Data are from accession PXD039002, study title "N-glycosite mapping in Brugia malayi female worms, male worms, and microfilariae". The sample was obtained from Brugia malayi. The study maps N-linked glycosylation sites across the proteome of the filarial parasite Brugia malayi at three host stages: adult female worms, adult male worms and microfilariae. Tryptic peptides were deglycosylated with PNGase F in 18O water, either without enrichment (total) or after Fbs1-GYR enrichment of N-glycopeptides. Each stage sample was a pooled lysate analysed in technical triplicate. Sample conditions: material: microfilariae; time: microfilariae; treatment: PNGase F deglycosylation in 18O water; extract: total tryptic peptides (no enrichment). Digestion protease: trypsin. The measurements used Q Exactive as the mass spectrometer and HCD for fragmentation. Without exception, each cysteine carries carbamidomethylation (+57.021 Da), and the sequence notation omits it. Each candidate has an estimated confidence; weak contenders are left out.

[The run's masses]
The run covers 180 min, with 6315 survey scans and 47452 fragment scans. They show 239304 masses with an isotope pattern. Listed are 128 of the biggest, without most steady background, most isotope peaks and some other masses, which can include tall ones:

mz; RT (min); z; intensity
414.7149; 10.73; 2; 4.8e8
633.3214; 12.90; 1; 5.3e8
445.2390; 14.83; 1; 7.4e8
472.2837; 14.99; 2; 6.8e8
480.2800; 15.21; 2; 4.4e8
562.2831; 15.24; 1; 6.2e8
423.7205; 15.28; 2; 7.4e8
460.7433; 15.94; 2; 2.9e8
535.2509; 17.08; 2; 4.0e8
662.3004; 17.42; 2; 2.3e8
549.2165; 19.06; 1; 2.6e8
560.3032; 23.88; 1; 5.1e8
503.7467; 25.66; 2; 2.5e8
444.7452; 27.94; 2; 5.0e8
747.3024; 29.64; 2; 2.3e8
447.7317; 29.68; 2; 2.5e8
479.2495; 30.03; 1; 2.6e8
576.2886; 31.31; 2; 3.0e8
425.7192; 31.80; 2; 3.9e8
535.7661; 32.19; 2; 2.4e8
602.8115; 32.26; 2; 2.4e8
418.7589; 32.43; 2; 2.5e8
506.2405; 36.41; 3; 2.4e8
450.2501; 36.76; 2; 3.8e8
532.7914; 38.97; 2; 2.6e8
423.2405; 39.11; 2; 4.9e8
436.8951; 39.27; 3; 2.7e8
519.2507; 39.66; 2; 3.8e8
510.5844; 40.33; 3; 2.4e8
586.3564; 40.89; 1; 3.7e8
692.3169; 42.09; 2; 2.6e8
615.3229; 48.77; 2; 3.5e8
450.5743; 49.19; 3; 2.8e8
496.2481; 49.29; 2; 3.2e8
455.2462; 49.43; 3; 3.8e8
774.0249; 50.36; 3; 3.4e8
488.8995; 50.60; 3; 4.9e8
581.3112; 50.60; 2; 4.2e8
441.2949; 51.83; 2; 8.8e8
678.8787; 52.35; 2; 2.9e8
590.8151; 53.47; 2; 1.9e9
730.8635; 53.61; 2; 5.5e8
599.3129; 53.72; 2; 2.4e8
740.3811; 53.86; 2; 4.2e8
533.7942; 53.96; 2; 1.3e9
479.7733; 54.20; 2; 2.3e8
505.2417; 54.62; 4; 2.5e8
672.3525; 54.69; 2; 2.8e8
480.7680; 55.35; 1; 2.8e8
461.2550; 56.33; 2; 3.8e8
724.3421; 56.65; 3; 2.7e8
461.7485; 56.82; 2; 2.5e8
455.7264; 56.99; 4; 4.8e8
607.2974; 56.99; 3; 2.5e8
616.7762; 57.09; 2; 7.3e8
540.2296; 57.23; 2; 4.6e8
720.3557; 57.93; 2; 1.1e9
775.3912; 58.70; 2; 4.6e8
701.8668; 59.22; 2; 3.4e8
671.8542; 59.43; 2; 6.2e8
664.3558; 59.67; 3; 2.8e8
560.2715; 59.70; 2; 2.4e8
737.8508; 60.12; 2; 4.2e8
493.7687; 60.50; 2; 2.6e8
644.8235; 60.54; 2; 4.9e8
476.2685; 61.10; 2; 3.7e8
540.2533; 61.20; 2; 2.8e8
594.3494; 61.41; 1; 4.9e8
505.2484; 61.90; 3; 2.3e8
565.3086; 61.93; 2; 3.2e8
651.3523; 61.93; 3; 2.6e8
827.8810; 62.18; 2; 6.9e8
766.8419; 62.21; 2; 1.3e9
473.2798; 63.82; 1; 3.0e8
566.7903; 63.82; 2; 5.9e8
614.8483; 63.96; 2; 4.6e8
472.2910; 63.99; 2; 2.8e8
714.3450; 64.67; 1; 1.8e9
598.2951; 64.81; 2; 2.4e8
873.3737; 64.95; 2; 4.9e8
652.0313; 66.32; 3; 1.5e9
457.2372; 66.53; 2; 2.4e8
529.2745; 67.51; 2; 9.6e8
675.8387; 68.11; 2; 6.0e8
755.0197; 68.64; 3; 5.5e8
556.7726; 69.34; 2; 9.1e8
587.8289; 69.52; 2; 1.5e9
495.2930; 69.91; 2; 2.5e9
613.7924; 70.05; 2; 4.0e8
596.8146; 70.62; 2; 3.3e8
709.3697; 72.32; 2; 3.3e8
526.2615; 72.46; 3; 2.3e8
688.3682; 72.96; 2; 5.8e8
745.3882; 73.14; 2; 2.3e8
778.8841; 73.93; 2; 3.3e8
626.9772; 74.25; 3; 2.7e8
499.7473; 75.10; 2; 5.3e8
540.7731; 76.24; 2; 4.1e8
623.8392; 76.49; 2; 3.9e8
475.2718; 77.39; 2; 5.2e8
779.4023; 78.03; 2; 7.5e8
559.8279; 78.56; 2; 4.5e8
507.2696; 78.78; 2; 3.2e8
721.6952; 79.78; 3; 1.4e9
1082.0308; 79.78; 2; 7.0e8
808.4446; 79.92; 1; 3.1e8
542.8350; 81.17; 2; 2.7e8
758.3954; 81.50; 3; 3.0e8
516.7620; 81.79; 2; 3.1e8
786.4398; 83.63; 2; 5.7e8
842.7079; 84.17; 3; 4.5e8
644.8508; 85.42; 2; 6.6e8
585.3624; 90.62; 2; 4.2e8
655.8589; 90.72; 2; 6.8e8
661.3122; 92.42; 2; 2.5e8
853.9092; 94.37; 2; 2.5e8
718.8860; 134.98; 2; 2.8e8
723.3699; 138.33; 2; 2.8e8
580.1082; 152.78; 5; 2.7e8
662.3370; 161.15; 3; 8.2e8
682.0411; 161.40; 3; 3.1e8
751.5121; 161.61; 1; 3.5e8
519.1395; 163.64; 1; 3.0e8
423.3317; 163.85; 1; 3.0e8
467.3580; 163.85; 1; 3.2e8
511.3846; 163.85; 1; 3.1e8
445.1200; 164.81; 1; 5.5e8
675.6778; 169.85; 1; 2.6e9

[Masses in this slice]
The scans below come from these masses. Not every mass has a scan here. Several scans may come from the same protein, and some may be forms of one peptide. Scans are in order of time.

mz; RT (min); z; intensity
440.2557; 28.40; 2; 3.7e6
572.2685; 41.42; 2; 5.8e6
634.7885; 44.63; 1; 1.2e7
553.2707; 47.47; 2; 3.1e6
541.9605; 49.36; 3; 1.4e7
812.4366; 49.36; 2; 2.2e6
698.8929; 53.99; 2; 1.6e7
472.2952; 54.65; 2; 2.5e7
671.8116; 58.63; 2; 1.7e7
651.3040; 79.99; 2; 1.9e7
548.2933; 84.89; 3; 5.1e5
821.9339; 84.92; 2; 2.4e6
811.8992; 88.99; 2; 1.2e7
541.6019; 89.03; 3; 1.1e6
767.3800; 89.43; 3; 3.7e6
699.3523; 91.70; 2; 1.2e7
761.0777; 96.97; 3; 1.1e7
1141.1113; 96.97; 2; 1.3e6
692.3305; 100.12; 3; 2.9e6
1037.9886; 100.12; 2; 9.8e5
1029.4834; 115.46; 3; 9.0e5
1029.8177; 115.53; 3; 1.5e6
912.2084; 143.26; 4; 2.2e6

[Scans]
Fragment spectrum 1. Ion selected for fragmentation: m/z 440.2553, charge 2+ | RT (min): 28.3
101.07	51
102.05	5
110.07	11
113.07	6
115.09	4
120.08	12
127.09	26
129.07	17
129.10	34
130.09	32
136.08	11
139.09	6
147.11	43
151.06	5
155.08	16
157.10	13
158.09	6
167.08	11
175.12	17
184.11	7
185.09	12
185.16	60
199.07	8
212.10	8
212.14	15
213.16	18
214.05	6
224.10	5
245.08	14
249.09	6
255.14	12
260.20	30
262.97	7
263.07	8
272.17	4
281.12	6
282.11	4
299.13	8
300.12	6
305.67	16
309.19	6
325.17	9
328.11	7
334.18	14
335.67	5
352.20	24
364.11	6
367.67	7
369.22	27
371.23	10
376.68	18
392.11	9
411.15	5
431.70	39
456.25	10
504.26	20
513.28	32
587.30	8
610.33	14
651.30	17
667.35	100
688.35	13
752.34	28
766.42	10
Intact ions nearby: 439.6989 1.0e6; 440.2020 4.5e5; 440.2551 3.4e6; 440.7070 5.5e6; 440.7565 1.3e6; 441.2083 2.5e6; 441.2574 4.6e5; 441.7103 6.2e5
Peptide call: IVGPGSPPR
Match confidence: confident
Ions assigned:
101.07	51	none
102.05	5	none
110.07	11	none
113.07	6	none
115.09	4	none
120.08	12	none
127.09	26	none
129.07	17	none
129.10	34	none
130.09	32	none
136.08	11	none
139.09	6	none
147.11	43	none
151.06	5	none
155.08	16	none
157.10	13	none
158.09	6	y1-17
167.08	11	none
175.12	17	y1
184.11	7	none
185.09	12	none
185.16	60	a2
199.07	8	none
212.10	8	int. GPG
212.14	15	none
213.16	18	b2
214.05	6	none
224.10	5	none
245.08	14	none
249.09	6	none
255.14	12	y2-17
260.20	30	none
262.97	7	none
263.07	8	none
272.17	4	y2
281.12	6	none
282.11	4	none
299.13	8	int. GPGS
300.12	6	none
305.67	16	y6^2
309.19	6	none
325.17	9	y7-18^2
328.11	7	none
334.18	14	y7^2
335.67	5	none
352.20	24	y3-17
364.11	6	none
367.67	7	none
369.22	27	y3
371.23	10	none
376.68	18	none
392.11	9	none
411.15	5	none
431.70	39	none
456.25	10	y4
504.26	20	none
513.28	32	y5
587.30	8	none
610.33	14	y6
651.30	17	none
667.35	100	y7
688.35	13	none
752.34	28	none
766.42	10	y8

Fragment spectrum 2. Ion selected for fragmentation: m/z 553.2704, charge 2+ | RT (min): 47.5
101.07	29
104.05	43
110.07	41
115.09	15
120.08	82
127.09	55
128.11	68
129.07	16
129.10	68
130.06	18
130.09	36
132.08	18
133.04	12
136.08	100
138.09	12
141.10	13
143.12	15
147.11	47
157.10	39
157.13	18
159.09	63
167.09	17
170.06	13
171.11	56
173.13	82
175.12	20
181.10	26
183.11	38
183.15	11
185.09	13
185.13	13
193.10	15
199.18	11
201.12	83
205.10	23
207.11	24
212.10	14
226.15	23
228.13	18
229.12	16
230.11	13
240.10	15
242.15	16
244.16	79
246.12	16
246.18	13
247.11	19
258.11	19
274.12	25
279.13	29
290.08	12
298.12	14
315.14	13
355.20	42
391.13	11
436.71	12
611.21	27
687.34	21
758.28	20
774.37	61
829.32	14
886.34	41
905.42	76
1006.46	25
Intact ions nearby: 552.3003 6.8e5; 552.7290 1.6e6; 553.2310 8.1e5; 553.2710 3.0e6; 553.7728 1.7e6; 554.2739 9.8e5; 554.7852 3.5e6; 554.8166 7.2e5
Peptide call: VTMSWQEPK
Match confidence: confident
Ions assigned:
101.07	29	imm. Q
104.05	43	imm. M
110.07	41	none
115.09	15	none
120.08	82	none
127.09	55	none
128.11	68	none
129.07	16	none
129.10	68	y1-18
130.06	18	none
130.09	36	y1-17
132.08	18	none
133.04	12	none
136.08	100	none
138.09	12	none
141.10	13	none
143.12	15	none
147.11	47	y1
157.10	39	none
157.13	18	none
159.09	63	imm. W
167.09	17	none
170.06	13	none
171.11	56	none
173.13	82	a2
175.12	20	none
181.10	26	none
183.11	38	b2-18
183.15	11	none
185.09	13	none
185.13	13	none
193.10	15	none
199.18	11	none
201.12	83	b2
205.10	23	none
207.11	24	none
212.10	14	none
226.15	23	y2-18
228.13	18	none
229.12	16	none
230.11	13	none
240.10	15	none
242.15	16	none
244.16	79	y2
246.12	16	none
246.18	13	none
247.11	19	none
258.11	19	none
274.12	25	none
279.13	29	none
290.08	12	none
298.12	14	none
315.14	13	none
355.20	42	y3-18
391.13	11	none
436.71	12	none
611.21	27	none
687.34	21	y5
758.28	20	none
774.37	61	y6
829.32	14	none
886.34	41	none
905.42	76	y7
1006.46	25	y8

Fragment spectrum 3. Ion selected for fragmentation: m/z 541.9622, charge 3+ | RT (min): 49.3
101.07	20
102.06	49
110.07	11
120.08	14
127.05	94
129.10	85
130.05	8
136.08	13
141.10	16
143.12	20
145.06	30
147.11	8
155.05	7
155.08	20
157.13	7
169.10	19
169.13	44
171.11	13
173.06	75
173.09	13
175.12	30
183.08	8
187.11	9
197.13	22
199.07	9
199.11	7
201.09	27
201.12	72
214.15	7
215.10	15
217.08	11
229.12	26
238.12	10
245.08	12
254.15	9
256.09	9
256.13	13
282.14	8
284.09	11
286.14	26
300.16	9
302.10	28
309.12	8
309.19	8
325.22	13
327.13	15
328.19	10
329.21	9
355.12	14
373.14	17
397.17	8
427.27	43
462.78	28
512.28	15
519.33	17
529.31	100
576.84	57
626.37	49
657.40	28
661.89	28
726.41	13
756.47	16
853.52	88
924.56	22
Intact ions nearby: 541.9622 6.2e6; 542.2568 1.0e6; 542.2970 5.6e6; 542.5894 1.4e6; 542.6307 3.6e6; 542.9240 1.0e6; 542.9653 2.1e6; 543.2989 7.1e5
Peptide call: GDEAVDIAPVKPGTVR
Match confidence: confident
Ions assigned:
101.07	20	none
102.06	49	imm. E
110.07	11	none
120.08	14	none
127.05	94	none
129.10	85	none
130.05	8	none
136.08	13	none
141.10	16	int. AP-28
143.12	20	int. AV-28
145.06	30	a2
147.11	8	none
155.05	7	b2-18
155.08	20	int. PG
157.13	7	none
169.10	19	int. AP
169.13	44	int. PV-28
171.11	13	int. AV
173.06	75	b2
173.09	13	int. EA-28
175.12	30	y1
183.08	8	int. EA-18
187.11	9	int. VD-28
197.13	22	int. PV
199.07	9	none
199.11	7	none
201.09	27	int. EA
201.12	72	int. TV
214.15	7	none
215.10	15	int. VD
217.08	11	int. DE-28
229.12	26	int. DI
238.12	10	int. PGT-18
245.08	12	int. DE
254.15	9	none
256.09	9	none
256.13	13	int. PGT
282.14	8	int. EAV-18
284.09	11	b3-18
286.14	26	int. AVD
300.16	9	int. EAV
302.10	28	b3
309.12	8	none
309.19	8	none
325.22	13	int. PVK
327.13	15	none
328.19	10	int. VDI
329.21	9	y6^2
355.12	14	b4-18
373.14	17	b4
397.17	8	none
427.27	43	y8^2
462.78	28	y9^2
512.28	15	y5-17
519.33	17	y10^2
529.31	100	y5
576.84	57	y11^2
626.37	49	y12^2
657.40	28	y6
661.89	28	y13^2
726.41	13	y14^2
756.47	16	y7
853.52	88	y8
924.56	22	y9

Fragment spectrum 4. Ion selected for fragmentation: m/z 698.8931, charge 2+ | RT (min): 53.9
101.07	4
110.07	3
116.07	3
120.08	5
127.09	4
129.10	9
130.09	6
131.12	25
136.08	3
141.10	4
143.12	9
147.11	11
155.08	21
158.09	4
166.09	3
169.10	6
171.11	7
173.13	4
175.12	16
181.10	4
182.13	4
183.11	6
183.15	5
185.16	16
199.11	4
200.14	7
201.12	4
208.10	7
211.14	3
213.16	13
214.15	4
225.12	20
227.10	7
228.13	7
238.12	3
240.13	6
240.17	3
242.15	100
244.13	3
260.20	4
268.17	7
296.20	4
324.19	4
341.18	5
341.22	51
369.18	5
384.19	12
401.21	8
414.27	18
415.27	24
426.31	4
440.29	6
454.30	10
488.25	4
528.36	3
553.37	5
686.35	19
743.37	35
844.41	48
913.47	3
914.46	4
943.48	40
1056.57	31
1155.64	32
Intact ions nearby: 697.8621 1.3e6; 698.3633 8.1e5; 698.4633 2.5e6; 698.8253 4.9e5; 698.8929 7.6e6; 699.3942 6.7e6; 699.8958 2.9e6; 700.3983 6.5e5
Peptide call: IQVIVTGPTSPER
Match confidence: confident
Ions assigned:
101.07	4	imm. Q
110.07	3	none
116.07	3	none
120.08	5	none
127.09	4	int. GP-28
129.10	9	none
130.09	6	none
131.12	25	none
136.08	3	none
141.10	4	none
143.12	9	none
147.11	11	none
155.08	21	int. GP
158.09	4	y1-17
166.09	3	none
169.10	6	none
171.11	7	int. PT-28
173.13	4	int. VT-28
175.12	16	y1
181.10	4	int. PT-18
182.13	4	none
183.11	6	int. VT-18
183.15	5	none
185.16	16	int. VI-28
199.11	4	int. PT
200.14	7	int. QV-28
201.12	4	int. VT
208.10	7	none
211.14	3	none
213.16	13	int. VI
214.15	4	a2
225.12	20	b2-17
227.10	7	int. PE
228.13	7	int. QV
238.12	3	none
240.13	6	none
240.17	3	none
242.15	100	b2
244.13	3	none
260.20	4	none
268.17	7	none
296.20	4	none
324.19	4	b3-17
341.18	5	none
341.22	51	b3
369.18	5	none
384.19	12	y3-17
401.21	8	y3
414.27	18	none
415.27	24	none
426.31	4	a4
440.29	6	int. QVIV
454.30	10	b4
488.25	4	y4
528.36	3	none
553.37	5	b5
686.35	19	y6
743.37	35	y7
844.41	48	y8
913.47	3	none
914.46	4	none
943.48	40	y9
1056.57	31	y10
1155.64	32	y11

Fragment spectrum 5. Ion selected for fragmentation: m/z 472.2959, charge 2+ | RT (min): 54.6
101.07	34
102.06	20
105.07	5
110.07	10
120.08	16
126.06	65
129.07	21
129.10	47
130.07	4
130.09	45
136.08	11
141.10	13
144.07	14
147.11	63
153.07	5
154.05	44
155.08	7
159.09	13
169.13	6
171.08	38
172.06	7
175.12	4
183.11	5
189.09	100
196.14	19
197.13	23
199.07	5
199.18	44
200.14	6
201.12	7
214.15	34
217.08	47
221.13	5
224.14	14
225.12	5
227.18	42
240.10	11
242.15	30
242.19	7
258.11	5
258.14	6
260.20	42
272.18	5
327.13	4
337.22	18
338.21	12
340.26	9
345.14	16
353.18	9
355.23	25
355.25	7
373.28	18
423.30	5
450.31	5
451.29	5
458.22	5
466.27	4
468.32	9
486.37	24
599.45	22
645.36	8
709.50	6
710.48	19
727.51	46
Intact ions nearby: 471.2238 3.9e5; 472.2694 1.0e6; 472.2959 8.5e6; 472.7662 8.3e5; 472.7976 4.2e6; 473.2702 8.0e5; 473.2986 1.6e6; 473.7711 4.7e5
Peptide call: SEQILIIK
Match confidence: confident
Ions assigned:
101.07	34	imm. Q
102.06	20	imm. E
105.07	5	none
110.07	10	none
120.08	16	none
126.06	65	none
129.07	21	none
129.10	47	y1-18
130.07	4	none
130.09	45	y1-17
136.08	11	none
141.10	13	none
144.07	14	none
147.11	63	y1
153.07	5	none
154.05	44	none
155.08	7	none
159.09	13	none
169.13	6	none
171.08	38	none
172.06	7	none
175.12	4	none
183.11	5	none
189.09	100	a2
196.14	19	none
197.13	23	none
199.07	5	b2-18
199.18	44	none
200.14	6	none
201.12	7	none
214.15	34	none
217.08	47	b2
221.13	5	none
224.14	14	none
225.12	5	none
227.18	42	none
240.10	11	none
242.15	30	none
242.19	7	y2-18
258.11	5	none
258.14	6	none
260.20	42	y2
272.18	5	none
327.13	4	b3-18
337.22	18	none
338.21	12	none
340.26	9	int. ILI
345.14	16	b3
353.18	9	none
355.23	25	int. QIL
355.25	7	none
373.28	18	y3
423.30	5	none
450.31	5	none
451.29	5	none
458.22	5	b4
466.27	4	none
468.32	9	int. QILI
486.37	24	y4
599.45	22	y5
645.36	8	none
709.50	6	none
710.48	19	y6-17
727.51	46	y6

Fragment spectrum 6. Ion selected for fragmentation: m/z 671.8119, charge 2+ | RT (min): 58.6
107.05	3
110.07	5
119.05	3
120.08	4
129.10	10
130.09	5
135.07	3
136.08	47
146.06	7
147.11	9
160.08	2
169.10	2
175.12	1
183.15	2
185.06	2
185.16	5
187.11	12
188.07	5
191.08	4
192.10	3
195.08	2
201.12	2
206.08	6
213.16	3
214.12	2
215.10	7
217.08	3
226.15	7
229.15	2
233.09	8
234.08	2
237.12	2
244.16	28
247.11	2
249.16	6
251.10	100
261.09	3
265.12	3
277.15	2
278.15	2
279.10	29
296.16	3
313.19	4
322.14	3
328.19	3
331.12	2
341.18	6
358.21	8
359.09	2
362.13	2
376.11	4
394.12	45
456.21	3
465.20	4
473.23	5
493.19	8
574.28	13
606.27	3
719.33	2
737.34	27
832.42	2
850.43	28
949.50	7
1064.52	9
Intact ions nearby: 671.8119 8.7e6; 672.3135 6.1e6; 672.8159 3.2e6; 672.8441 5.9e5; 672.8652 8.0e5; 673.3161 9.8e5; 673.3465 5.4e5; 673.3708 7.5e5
Peptide call: DYDVLYTDNPK
Match confidence: confident
Ions assigned:
107.05	3	none
110.07	5	none
119.05	3	none
120.08	4	none
129.10	10	y1-18
130.09	5	y1-17
135.07	3	none
136.08	47	imm. Y
146.06	7	none
147.11	9	y1
160.08	2	none
169.10	2	none
175.12	1	none
183.15	2	none
185.06	2	none
185.16	5	int. VL-28
187.11	12	int. DV-28
188.07	5	none
191.08	4	none
192.10	3	none
195.08	2	none
201.12	2	none
206.08	6	none
213.16	3	int. VL
214.12	2	none
215.10	7	int. DV
217.08	3	int. TD
226.15	7	y2-18
229.15	2	none
233.09	8	none
234.08	2	none
237.12	2	int. YT-28
244.16	28	y2
247.11	2	int. YT-18
249.16	6	int. LY-28
251.10	100	a2
261.09	3	b2-18
265.12	3	int. YT
277.15	2	int. LY
278.15	2	none
279.10	29	b2
296.16	3	none
313.19	4	none
322.14	3	none
328.19	3	int. DVL
331.12	2	int. TDN
341.18	6	y3-17
358.21	8	y3
359.09	2	none
362.13	2	none
376.11	4	b3-18
394.12	45	b3
456.21	3	y4-17
465.20	4	a4
473.23	5	y4
493.19	8	b4
574.28	13	y5
606.27	3	b5
719.33	2	y6-18
737.34	27	y6
832.42	2	y7-18
850.43	28	y7
949.50	7	y8
1064.52	9	y9

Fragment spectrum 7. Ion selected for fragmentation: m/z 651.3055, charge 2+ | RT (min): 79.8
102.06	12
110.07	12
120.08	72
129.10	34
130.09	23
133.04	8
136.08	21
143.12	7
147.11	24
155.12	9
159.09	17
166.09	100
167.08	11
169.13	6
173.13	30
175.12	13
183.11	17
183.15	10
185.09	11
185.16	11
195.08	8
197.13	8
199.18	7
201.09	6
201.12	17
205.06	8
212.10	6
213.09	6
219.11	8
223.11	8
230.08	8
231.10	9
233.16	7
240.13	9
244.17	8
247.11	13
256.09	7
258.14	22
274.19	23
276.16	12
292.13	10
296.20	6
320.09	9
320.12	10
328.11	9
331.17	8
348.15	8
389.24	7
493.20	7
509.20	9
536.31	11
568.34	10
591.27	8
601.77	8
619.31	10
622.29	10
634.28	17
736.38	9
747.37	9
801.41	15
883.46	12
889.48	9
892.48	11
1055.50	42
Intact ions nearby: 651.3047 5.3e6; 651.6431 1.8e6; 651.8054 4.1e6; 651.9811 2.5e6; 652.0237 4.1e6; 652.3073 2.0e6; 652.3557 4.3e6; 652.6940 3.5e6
Peptide call: NPDDLLGDWEK
Match confidence: confident
Ions assigned:
102.06	12	imm. E
110.07	12	none
120.08	72	none
129.10	34	y1-18
130.09	23	y1-17
133.04	8	none
136.08	21	none
143.12	7	none
147.11	24	y1
155.12	9	none
159.09	17	imm. W
166.09	100	none
167.08	11	none
169.13	6	none
173.13	30	none
175.12	13	none
183.11	17	none
183.15	10	none
185.09	11	none
185.16	11	none
195.08	8	b2-17
197.13	8	none
199.18	7	none
201.09	6	none
201.12	17	none
205.06	8	none
212.10	6	b2
213.09	6	none
219.11	8	none
223.11	8	none
230.08	8	none
231.10	9	none
233.16	7	none
240.13	9	none
244.17	8	none
247.11	13	none
256.09	7	none
258.14	22	y2-18
274.19	23	none
276.16	12	y2
292.13	10	none
296.20	6	none
320.09	9	none
320.12	10	none
328.11	9	none
331.17	8	none
348.15	8	none
389.24	7	none
493.20	7	none
509.20	9	none
536.31	11	none
568.34	10	none
591.27	8	none
601.77	8	none
619.31	10	none
622.29	10	none
634.28	17	y5
736.38	9	none
747.37	9	y6
801.41	15	none
883.46	12	none
889.48	9	none
892.48	11	none
1055.50	42	none

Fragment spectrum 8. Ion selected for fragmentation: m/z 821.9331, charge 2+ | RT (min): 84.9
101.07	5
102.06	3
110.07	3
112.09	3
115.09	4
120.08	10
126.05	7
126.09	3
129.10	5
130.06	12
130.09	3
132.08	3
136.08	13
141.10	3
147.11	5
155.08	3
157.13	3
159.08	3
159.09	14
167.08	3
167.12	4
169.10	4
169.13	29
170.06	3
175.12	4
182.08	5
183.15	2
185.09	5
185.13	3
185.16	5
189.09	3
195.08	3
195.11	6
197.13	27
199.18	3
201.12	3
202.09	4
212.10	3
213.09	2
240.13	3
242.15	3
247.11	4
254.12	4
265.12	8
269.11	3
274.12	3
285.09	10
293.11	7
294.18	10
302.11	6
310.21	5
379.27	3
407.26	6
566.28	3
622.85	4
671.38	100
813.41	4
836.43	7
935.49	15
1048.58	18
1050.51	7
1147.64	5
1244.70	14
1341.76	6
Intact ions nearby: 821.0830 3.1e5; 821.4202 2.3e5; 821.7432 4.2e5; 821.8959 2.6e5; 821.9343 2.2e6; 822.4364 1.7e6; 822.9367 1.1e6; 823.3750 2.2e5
Peptide call: WDPPVIVNRPVTSY
Match confidence: confident
Ions assigned:
101.07	5	none
102.06	3	none
110.07	3	none
112.09	3	imm. R-17
115.09	4	none
120.08	10	none
126.05	7	none
126.09	3	none
129.10	5	none
130.06	12	none
130.09	3	none
132.08	3	none
136.08	13	imm. Y
141.10	3	none
147.11	5	none
155.08	3	none
157.13	3	none
159.08	3	none
159.09	14	imm. W
167.08	3	none
167.12	4	int. PP-28
169.10	4	none
169.13	29	int. PV-28
170.06	3	none
175.12	4	none
182.08	5	y1
183.15	2	none
185.09	5	int. DP-28
185.13	3	none
185.16	5	none
189.09	3	int. TS
195.08	3	none
195.11	6	int. PP
197.13	27	int. PV
199.18	3	none
201.12	3	int. VT
202.09	4	none
212.10	3	none
213.09	2	int. DP
240.13	3	none
242.15	3	none
247.11	4	none
254.12	4	none
265.12	8	none
269.11	3	y2
274.12	3	a2
285.09	10	none
293.11	7	none
294.18	10	int. PPV
302.11	6	b2
310.21	5	int. PVI
379.27	3	none
407.26	6	int. PPVI
566.28	3	y5
622.85	4	y11^2
671.38	100	y12^2
813.41	4	p-17^2
836.43	7	y7
935.49	15	y8
1048.58	18	y9
1050.51	7	none
1147.64	5	y10
1244.70	14	y11
1341.76	6	y12

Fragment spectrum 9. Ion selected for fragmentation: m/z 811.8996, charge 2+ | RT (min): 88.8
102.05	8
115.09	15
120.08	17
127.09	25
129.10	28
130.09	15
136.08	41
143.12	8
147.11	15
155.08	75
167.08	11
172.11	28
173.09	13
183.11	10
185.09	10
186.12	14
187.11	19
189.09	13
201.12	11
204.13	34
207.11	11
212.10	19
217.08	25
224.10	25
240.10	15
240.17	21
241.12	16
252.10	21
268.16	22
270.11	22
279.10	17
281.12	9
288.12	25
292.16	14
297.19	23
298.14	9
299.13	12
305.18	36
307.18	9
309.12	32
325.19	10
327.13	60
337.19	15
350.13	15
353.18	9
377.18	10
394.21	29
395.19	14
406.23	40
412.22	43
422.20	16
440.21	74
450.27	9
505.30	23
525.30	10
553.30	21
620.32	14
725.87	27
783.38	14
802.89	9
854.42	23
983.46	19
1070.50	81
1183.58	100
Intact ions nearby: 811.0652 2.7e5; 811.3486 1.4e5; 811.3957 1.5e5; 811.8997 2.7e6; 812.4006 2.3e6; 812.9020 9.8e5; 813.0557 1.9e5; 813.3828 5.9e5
Peptide call: DGPGIISEAYDVTTGK
Match confidence: confident
Ions assigned:
102.05	8	imm. E
115.09	15	none
120.08	17	none
127.09	25	int. GP-28
129.10	28	y1-18
130.09	15	y1-17
136.08	41	imm. Y
143.12	8	none
147.11	15	y1
155.08	75	int. GP
167.08	11	none
172.11	28	none
173.09	13	none
183.11	10	int. IS-18
185.09	10	none
186.12	14	y2-18
187.11	19	y2-17
189.09	13	int. SE-28
201.12	11	int. IS
204.13	34	y2
207.11	11	none
212.10	19	int. GPG
217.08	25	int. SE
224.10	25	none
240.10	15	none
240.17	21	none
241.12	16	none
252.10	21	b3-18
268.16	22	int. PGI
270.11	22	b3
279.10	17	int. YD
281.12	9	none
288.12	25	int. SEA
292.16	14	none
297.19	23	none
298.14	9	none
299.13	12	a4
305.18	36	y3
307.18	9	none
309.12	32	b4-18
325.19	10	int. GPGI
327.13	60	b4
337.19	15	none
350.13	15	int. AYD
353.18	9	none
377.18	10	none
394.21	29	none
395.19	14	none
406.23	40	y4
412.22	43	a5
422.20	16	b5-18
440.21	74	b5
450.27	9	none
505.30	23	y5
525.30	10	a6
553.30	21	b6
620.32	14	y6
725.87	27	y14^2
783.38	14	y7
802.89	9	p-18^2
854.42	23	y8
983.46	19	y9
1070.50	81	y10
1183.58	100	y11

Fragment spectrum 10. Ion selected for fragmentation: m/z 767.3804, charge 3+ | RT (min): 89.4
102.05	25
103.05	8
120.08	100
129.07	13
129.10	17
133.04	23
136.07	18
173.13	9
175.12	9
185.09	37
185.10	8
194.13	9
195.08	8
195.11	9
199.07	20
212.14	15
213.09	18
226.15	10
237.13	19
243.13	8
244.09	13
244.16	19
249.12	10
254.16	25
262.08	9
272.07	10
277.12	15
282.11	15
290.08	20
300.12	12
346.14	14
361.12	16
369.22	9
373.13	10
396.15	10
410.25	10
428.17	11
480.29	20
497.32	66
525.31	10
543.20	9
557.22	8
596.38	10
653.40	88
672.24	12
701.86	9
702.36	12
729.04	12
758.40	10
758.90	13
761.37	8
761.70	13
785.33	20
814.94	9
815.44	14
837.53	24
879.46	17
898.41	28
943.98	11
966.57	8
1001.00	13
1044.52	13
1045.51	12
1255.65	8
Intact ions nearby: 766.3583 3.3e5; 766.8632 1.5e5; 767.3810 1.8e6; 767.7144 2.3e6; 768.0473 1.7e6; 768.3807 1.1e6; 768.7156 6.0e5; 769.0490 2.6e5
Peptide call: DPSNEELIFECEAIGVPRPK
Match confidence: confident
Ions assigned:
102.05	25	imm. E
103.05	8	none
120.08	100	imm. F
129.07	13	none
129.10	17	y1-18
133.04	23	imm. C(cam)
136.07	18	none
173.13	9	none
175.12	9	none
185.09	37	a2
185.10	8	none
194.13	9	none
195.08	8	b2-18
195.11	9	none
199.07	20	none
212.14	15	none
213.09	18	b2
226.15	10	y2-18
237.13	19	none
243.13	8	int. EL
244.09	13	int. NE
244.16	19	y2
249.12	10	int. FE-28
254.16	25	int. PR
262.08	9	int. EC-28
272.07	10	int. EC-18
277.12	15	int. FE
282.11	15	b3-18
290.08	20	int. EC
300.12	12	b3
346.14	14	none
361.12	16	int. CEA
369.22	9	none
373.13	10	int. NEE
396.15	10	b4-18
410.25	10	int. GVPR
428.17	11	int. PSNE
480.29	20	y4-17
497.32	66	y4
525.31	10	none
543.20	9	b5
557.22	8	int. PSNEE
596.38	10	y5
653.40	88	y6
672.24	12	b6
701.86	9	y12^2
702.36	12	y12^2 M+1
729.04	12	y19^3
758.40	10	y13^2
758.90	13	y13^2 M+1
761.37	8	p-18^3
761.70	13	p-17^3
785.33	20	b7
814.94	9	y14^2
815.44	14	y14^2 M+1
837.53	24	y8
879.46	17	y15^2
898.41	28	b8
943.98	11	y16^2
966.57	8	y9
1001.00	13	y17^2
1044.52	13	y18^2
1045.51	12	none
1255.65	8	y11

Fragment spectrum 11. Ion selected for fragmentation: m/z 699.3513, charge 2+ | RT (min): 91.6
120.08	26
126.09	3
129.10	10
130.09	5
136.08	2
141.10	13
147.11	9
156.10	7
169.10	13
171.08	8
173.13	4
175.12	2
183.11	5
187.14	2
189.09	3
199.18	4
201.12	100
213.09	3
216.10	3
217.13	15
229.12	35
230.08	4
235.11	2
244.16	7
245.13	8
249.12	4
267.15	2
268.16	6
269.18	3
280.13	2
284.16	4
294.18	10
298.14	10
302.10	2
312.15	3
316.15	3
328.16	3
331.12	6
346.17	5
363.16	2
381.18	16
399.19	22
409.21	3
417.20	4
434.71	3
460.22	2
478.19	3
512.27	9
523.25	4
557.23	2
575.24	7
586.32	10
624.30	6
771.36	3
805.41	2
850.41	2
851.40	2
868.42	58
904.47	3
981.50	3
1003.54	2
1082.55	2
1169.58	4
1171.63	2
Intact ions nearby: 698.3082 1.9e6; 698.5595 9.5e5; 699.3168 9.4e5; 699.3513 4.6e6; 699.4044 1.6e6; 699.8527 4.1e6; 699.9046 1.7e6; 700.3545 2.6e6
Peptide call: DISTIPFTNDFK
Match confidence: confident
Ions assigned:
120.08	26	imm. F
126.09	3	none
129.10	10	y1-18
130.09	5	y1-17
136.08	2	none
141.10	13	none
147.11	9	y1
156.10	7	none
169.10	13	none
171.08	8	int. ST-18
173.13	4	none
175.12	2	none
183.11	5	none
187.14	2	none
189.09	3	int. ST
199.18	4	none
201.12	100	a2
213.09	3	none
216.10	3	int. TN
217.13	15	int. PF-28
229.12	35	b2
230.08	4	int. ND
235.11	2	none
244.16	7	none
245.13	8	int. PF
249.12	4	int. FT
267.15	2	none
268.16	6	none
269.18	3	none
280.13	2	none
284.16	4	none
294.18	10	y2
298.14	10	b3-18
302.10	2	none
312.15	3	none
316.15	3	b3
328.16	3	int. PFT-18
331.12	6	int. TND
346.17	5	int. PFT
363.16	2	int. FTN
381.18	16	none
399.19	22	b4-18
409.21	3	y3
417.20	4	b4
434.71	3	y7^2
460.22	2	int. PFTN
478.19	3	int. FTND
512.27	9	b5-18
523.25	4	y4
557.23	2	none
575.24	7	int. PFTND
586.32	10	none
624.30	6	y5
771.36	3	y6
805.41	2	none
850.41	2	y7-18
851.40	2	none
868.42	58	y7
904.47	3	none
981.50	3	y8
1003.54	2	none
1082.55	2	y9
1169.58	4	y10
1171.63	2	none

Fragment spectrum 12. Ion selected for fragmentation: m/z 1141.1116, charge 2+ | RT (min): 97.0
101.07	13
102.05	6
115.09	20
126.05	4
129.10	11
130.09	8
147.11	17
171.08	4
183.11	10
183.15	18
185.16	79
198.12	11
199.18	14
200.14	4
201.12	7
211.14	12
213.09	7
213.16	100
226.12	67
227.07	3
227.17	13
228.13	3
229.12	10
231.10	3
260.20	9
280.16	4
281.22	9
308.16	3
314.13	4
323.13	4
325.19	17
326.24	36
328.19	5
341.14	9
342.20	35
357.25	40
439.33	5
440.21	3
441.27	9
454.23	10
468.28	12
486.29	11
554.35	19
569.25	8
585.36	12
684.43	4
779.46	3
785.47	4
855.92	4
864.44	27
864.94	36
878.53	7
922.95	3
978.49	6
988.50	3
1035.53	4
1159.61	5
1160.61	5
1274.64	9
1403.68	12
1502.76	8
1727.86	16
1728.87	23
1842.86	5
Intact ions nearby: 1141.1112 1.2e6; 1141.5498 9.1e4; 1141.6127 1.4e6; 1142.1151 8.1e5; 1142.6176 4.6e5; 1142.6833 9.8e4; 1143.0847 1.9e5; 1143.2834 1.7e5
Peptide call: LVILDPQVEDGSTETVVEPLK
Match confidence: confident
Ions assigned:
101.07	13	imm. Q
102.05	6	imm. E
115.09	20	none
126.05	4	none
129.10	11	y1-18
130.09	8	y1-17
147.11	17	y1
171.08	4	none
183.11	10	int. TV-18
183.15	18	int. PL-28
185.16	79	a2
198.12	11	int. PQ-28
199.18	14	int. IL-28
200.14	4	int. QV-28
201.12	7	int. TV
211.14	12	int. PL
213.09	7	int. DP
213.16	100	b2
226.12	67	int. PQ
227.07	3	none
227.17	13	int. IL
228.13	3	int. QV
229.12	10	int. LD
231.10	3	int. TE
260.20	9	y2
280.16	4	none
281.22	9	none
308.16	3	none
314.13	4	none
323.13	4	none
325.19	17	int. PQV
326.24	36	b3
328.19	5	int. VVE
341.14	9	int. DPQ
342.20	35	int. ILD
357.25	40	y3
439.33	5	b4
440.21	3	int. DPQV
441.27	9	int. VILD
454.23	10	int. LDPQ
468.28	12	y4-18
486.29	11	y4
554.35	19	b5
569.25	8	int. PQVED
585.36	12	y5
684.43	4	y6
779.46	3	b7
785.47	4	y7
855.92	4	y16-17^2
864.44	27	y16^2
864.94	36	y16^2 M+1
878.53	7	b8
922.95	3	none
978.49	6	y18^2
988.50	3	none
1035.53	4	none
1159.61	5	y11
1160.61	5	y11 M+1
1274.64	9	y12
1403.68	12	y13
1502.76	8	y14
1727.86	16	y16
1728.87	23	y16 M+1
1842.86	5	none

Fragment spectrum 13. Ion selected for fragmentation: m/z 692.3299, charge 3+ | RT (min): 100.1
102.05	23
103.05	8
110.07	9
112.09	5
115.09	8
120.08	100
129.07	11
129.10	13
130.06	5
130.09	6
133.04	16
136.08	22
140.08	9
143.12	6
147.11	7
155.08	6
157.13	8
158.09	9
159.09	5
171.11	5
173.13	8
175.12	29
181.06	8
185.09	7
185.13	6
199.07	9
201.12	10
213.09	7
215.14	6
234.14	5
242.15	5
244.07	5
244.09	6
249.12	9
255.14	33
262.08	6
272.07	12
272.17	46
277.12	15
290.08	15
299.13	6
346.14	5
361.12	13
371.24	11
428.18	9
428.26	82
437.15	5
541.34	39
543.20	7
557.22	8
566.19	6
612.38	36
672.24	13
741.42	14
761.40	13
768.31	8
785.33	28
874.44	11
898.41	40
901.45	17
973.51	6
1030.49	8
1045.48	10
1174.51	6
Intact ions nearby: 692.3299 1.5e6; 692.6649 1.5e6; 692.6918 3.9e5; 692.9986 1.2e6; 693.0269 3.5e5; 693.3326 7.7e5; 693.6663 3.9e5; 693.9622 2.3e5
Relative to scan 10, the neutral mass is about 225.15 Da lighter. Recurring here: that scan's b2, b5, b6, b7 and b8. Shifted by that mass: scan 10's y4 to 272.17 (y2 here), y5 to 371.24 (y3 here), y6 to 428.26 (y4 here), y8 to 612.38 (y6 here), y9 to 741.42 (y7 here).
Peptide call: DPSNEELIFECEAIGVPR
Match confidence: confident
Ions assigned:
102.05	23	imm. E
103.05	8	none
110.07	9	none
112.09	5	imm. R-17
115.09	8	none
120.08	100	imm. F
129.07	11	none
129.10	13	none
130.06	5	none
130.09	6	none
133.04	16	imm. C(cam)
136.08	22	none
140.08	9	none
143.12	6	int. IG-28
147.11	7	none
155.08	6	none
157.13	8	int. AI-28
158.09	9	y1-17
159.09	5	none
171.11	5	int. IG
173.13	8	none
175.12	29	y1
181.06	8	none
185.09	7	a2
185.13	6	int. AI
199.07	9	none
201.12	10	none
213.09	7	b2
215.14	6	none
234.14	5	none
242.15	5	int. AIG
244.07	5	none
244.09	6	int. NE
249.12	9	int. FE-28
255.14	33	y2-17
262.08	6	int. EC-28
272.07	12	int. EC-18
272.17	46	y2
277.12	15	int. FE
290.08	15	int. EC
299.13	6	int. PSN
346.14	5	none
361.12	13	int. CEA
371.24	11	y3
428.18	9	int. PSNE
428.26	82	y4
437.15	5	int. FEC
541.34	39	y5
543.20	7	b5
557.22	8	int. PSNEE
566.19	6	int. FECE
612.38	36	y6
672.24	13	b6
741.42	14	y7
761.40	13	none
768.31	8	b7-17
785.33	28	b7
874.44	11	none
898.41	40	b8
901.45	17	y8
973.51	6	none
1030.49	8	y9
1045.48	10	b9
1174.51	6	b10

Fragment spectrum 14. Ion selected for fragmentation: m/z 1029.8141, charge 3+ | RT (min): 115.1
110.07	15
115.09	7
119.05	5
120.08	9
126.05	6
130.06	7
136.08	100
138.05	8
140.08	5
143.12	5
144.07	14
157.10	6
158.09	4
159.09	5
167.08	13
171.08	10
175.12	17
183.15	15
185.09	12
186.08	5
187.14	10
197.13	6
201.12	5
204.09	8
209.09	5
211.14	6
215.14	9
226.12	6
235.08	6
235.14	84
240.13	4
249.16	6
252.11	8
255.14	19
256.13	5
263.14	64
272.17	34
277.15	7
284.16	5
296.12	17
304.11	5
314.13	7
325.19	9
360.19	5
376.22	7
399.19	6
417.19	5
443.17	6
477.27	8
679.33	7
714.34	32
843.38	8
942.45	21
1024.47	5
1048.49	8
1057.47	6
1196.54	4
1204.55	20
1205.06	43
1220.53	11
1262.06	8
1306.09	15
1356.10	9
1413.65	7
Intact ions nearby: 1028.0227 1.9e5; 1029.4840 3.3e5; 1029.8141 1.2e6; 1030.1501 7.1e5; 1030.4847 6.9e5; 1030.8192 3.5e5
Peptide call: VYLTSDPSEPINHWN[Deamidated]IYDVEPSEEPR
Match confidence: tentative
Could also be: VYLTSDPSEPIN[Deamidated]HWNIYDVEPSEEPR [tentative]; VYLTSDPSEPINHWNIYDVEPSEEPR as its M+1 isotope [doubtful]
Ions assigned for the first candidate:
110.07	15	imm. H
115.09	7	none
119.05	5	none
120.08	9	none
126.05	6	none
130.06	7	none
136.08	100	imm. Y
138.05	8	none
140.08	5	none
143.12	5	none
144.07	14	none
157.10	6	int. PS-28
158.09	4	y1-17
159.09	5	imm. W
167.08	13	int. PS-18
171.08	10	none
175.12	17	y1
183.15	15	int. PI-28
185.09	12	int. PS
186.08	5	none
187.14	10	int. LT-28
197.13	6	int. LT-18
201.12	5	none
204.09	8	none
209.09	5	none
211.14	6	int. PI
215.14	9	int. LT
226.12	6	none
235.08	6	none
235.14	84	a2
240.13	4	none
249.16	6	int. YL-28
252.11	8	int. NH
255.14	19	y2-17
256.13	5	none
263.14	64	b2
272.17	34	y2
277.15	7	int. YL
284.16	5	none
296.12	17	int. PSE-18
304.11	5	int. TSD
314.13	7	int. PSE
325.19	9	int. PIN
360.19	5	none
376.22	7	b3
399.19	6	none
417.19	5	int. LTSD
443.17	6	int. EPSE
477.27	8	b4
679.33	7	b6
714.34	32	y6
843.38	8	y7
942.45	21	y8
1024.47	5	none
1048.49	8	y17^2
1057.47	6	y9
1196.54	4	y20-17^2
1204.55	20	none
1205.06	43	none
1220.53	11	y10
1262.06	8	none
1306.09	15	none
1356.10	9	none
1413.65	7	none

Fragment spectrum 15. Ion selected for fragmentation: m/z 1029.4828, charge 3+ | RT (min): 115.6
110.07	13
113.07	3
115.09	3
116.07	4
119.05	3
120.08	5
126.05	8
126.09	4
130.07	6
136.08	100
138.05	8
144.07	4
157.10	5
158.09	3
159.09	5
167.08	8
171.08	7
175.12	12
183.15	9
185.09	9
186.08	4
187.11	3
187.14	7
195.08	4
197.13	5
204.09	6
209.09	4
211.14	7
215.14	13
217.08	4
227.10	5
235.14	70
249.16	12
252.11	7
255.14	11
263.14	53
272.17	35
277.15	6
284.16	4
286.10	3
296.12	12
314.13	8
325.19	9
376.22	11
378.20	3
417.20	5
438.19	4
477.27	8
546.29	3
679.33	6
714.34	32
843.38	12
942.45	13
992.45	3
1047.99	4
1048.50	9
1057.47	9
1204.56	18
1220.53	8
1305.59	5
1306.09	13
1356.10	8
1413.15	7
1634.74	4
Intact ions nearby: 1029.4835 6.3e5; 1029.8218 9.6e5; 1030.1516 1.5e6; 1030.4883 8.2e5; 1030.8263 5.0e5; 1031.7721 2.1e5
Peptide call: VYLTSDPSEPINHWNIYDVEPSEEPR
Match confidence: fairly confident
Ions assigned:
110.07	13	imm. H
113.07	3	none
115.09	3	none
116.07	4	none
119.05	3	none
120.08	5	none
126.05	8	none
126.09	4	none
130.07	6	none
136.08	100	imm. Y
138.05	8	none
144.07	4	none
157.10	5	int. PS-28
158.09	3	y1-17
159.09	5	imm. W
167.08	8	int. PS-18
171.08	7	none
175.12	12	y1
183.15	9	int. PI-28
185.09	9	int. PS
186.08	4	none
187.11	3	none
187.14	7	int. LT-28
195.08	4	none
197.13	5	int. LT-18
204.09	6	none
209.09	4	int. EP-18
211.14	7	int. PI
215.14	13	int. LT
217.08	4	int. SE
227.10	5	int. EP
235.14	70	a2
249.16	12	int. YL-28
252.11	7	int. NH
255.14	11	y2-17
263.14	53	b2
272.17	35	y2
277.15	6	int. YL
284.16	4	none
286.10	3	none
296.12	12	int. PSE-18
314.13	8	int. PSE
325.19	9	int. PIN
376.22	11	b3
378.20	3	int. YLT
417.20	5	int. LTSD
438.19	4	int. NHW
477.27	8	b4
546.29	3	b5-18
679.33	6	b6
714.34	32	y6
843.38	12	y7
942.45	13	y8
992.45	3	b9
1047.99	4	y17^2
1048.50	9	y17^2 M+1
1057.47	9	y9
1204.56	18	y20^2
1220.53	8	y10
1305.59	5	y22^2
1306.09	13	y22^2 M+1
1356.10	8	y23^2
1413.15	7	none
1634.74	4	none

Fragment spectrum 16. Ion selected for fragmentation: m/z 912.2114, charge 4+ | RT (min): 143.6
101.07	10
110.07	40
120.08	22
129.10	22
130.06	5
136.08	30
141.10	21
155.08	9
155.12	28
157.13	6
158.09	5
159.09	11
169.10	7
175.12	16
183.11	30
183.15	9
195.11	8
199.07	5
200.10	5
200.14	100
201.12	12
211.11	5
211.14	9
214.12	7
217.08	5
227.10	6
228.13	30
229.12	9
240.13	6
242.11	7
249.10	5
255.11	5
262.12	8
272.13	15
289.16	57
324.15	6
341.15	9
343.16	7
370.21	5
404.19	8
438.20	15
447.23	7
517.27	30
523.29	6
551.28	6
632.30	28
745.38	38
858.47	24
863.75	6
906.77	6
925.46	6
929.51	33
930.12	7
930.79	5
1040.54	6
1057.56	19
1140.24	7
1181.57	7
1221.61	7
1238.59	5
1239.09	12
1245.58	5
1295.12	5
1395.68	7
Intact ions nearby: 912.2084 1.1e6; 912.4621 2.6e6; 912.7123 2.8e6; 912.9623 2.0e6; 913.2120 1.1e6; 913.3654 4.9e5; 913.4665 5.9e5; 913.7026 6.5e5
Peptide call: NIDGSESDQHIFNVLKPGSPPENIQAIIDLDNR
Match confidence: fairly confident
Ions assigned:
101.07	10	imm. Q
110.07	40	imm. H
120.08	22	imm. F
129.10	22	none
130.06	5	none
136.08	30	none
141.10	21	none
155.08	9	int. PG
155.12	28	none
157.13	6	none
158.09	5	y1-17
159.09	11	none
169.10	7	none
175.12	16	y1
183.11	30	none
183.15	9	none
195.11	8	int. PP
199.07	5	int. SE-18
200.10	5	int. QA
200.14	100	a2
201.12	12	int. ID-28
211.11	5	b2-17
211.14	9	none
214.12	7	int. NV
217.08	5	int. SE
227.10	6	int. PE
228.13	30	b2
229.12	9	int. ID
240.13	6	none
242.11	7	int. PGS
249.10	5	none
255.11	5	none
262.12	8	int. FN
272.13	15	y2-17
289.16	57	y2
324.15	6	int. PPE
341.15	9	int. PEN
343.16	7	b3
370.21	5	int. KPGS
404.19	8	y3
438.20	15	int. PPEN
447.23	7	none
517.27	30	y4
523.29	6	none
551.28	6	int. PPENI
632.30	28	y5
745.38	38	y6
858.47	24	y7
863.75	6	b24^3
906.77	6	none
925.46	6	none
929.51	33	y8
930.12	7	b26^3
930.79	5	none
1040.54	6	y9-17
1057.56	19	y9
1140.24	7	y31^3
1181.57	7	b22^2
1221.61	7	none
1238.59	5	b23^2
1239.09	12	b23^2 M+1
1245.58	5	none
1295.12	5	b24^2
1395.68	7	none

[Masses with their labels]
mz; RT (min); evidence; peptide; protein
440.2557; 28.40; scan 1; IVGPGSPPR; Bma-dig-1
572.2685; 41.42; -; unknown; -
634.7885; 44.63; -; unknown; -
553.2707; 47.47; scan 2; VTMSWQEPK; Bma-dig-1
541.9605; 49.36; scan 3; GDEAVDIAPVKPGTVR; Bma-dig-1
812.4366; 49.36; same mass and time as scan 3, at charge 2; GDEAVDIAPVKPGTVR; Bma-dig-1
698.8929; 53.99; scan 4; IQVIVTGPTSPER; Bma-dig-1
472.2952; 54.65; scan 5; SEQILIIK; Bma-dig-1
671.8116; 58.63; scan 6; DYDVLYTDNPK; Bma-dig-1
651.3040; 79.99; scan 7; NPDDLLGDWEK; Bma-dig-1
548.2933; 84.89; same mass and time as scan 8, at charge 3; WDPPVIVNRPVTSY; Bma-dig-1
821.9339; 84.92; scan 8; WDPPVIVNRPVTSY; Bma-dig-1
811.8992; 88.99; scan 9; DGPGIISEAYDVTTGK; Bma-dig-1
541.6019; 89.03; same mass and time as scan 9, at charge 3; DGPGIISEAYDVTTGK; Bma-dig-1
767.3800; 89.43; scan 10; DPSNEELIFECEAIGVPRPK; Bma-dig-1
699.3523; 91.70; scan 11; DISTIPFTNDFK; Bma-dig-1
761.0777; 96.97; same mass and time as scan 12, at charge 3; LVILDPQVEDGSTETVVEPLK; Bma-dig-1
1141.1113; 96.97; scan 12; LVILDPQVEDGSTETVVEPLK; Bma-dig-1
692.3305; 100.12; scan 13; DPSNEELIFECEAIGVPR; Bma-dig-1
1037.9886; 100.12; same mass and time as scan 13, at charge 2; DPSNEELIFECEAIGVPR; Bma-dig-1
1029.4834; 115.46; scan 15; VYLTSDPSEPINHWNIYDVEPSEEPR; Bma-dig-1
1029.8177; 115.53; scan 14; VYLTSDPSEPINHWN[Deamidated]IYDVEPSEEPR (modification uncertain); Bma-dig-1
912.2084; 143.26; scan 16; NIDGSESDQHIFNVLKPGSPPENIQAIIDLDNR; Bma-dig-1

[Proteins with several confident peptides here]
- Scans 1, 2, 3, 4, 5, 6, 7, 8, 9, 10, 11, 12, 13, 14, 15 and 16: 15 peptides of Uncharacterized protein (Bma-dig-1, A0A4E9F4E4). These scans cover residues 342-365, 415-428, 575-587, 613-623, 696-715, 780-800, 823-833, 863-878, 887-907, 975-1016 and 1027-1052 of its 6469 residues.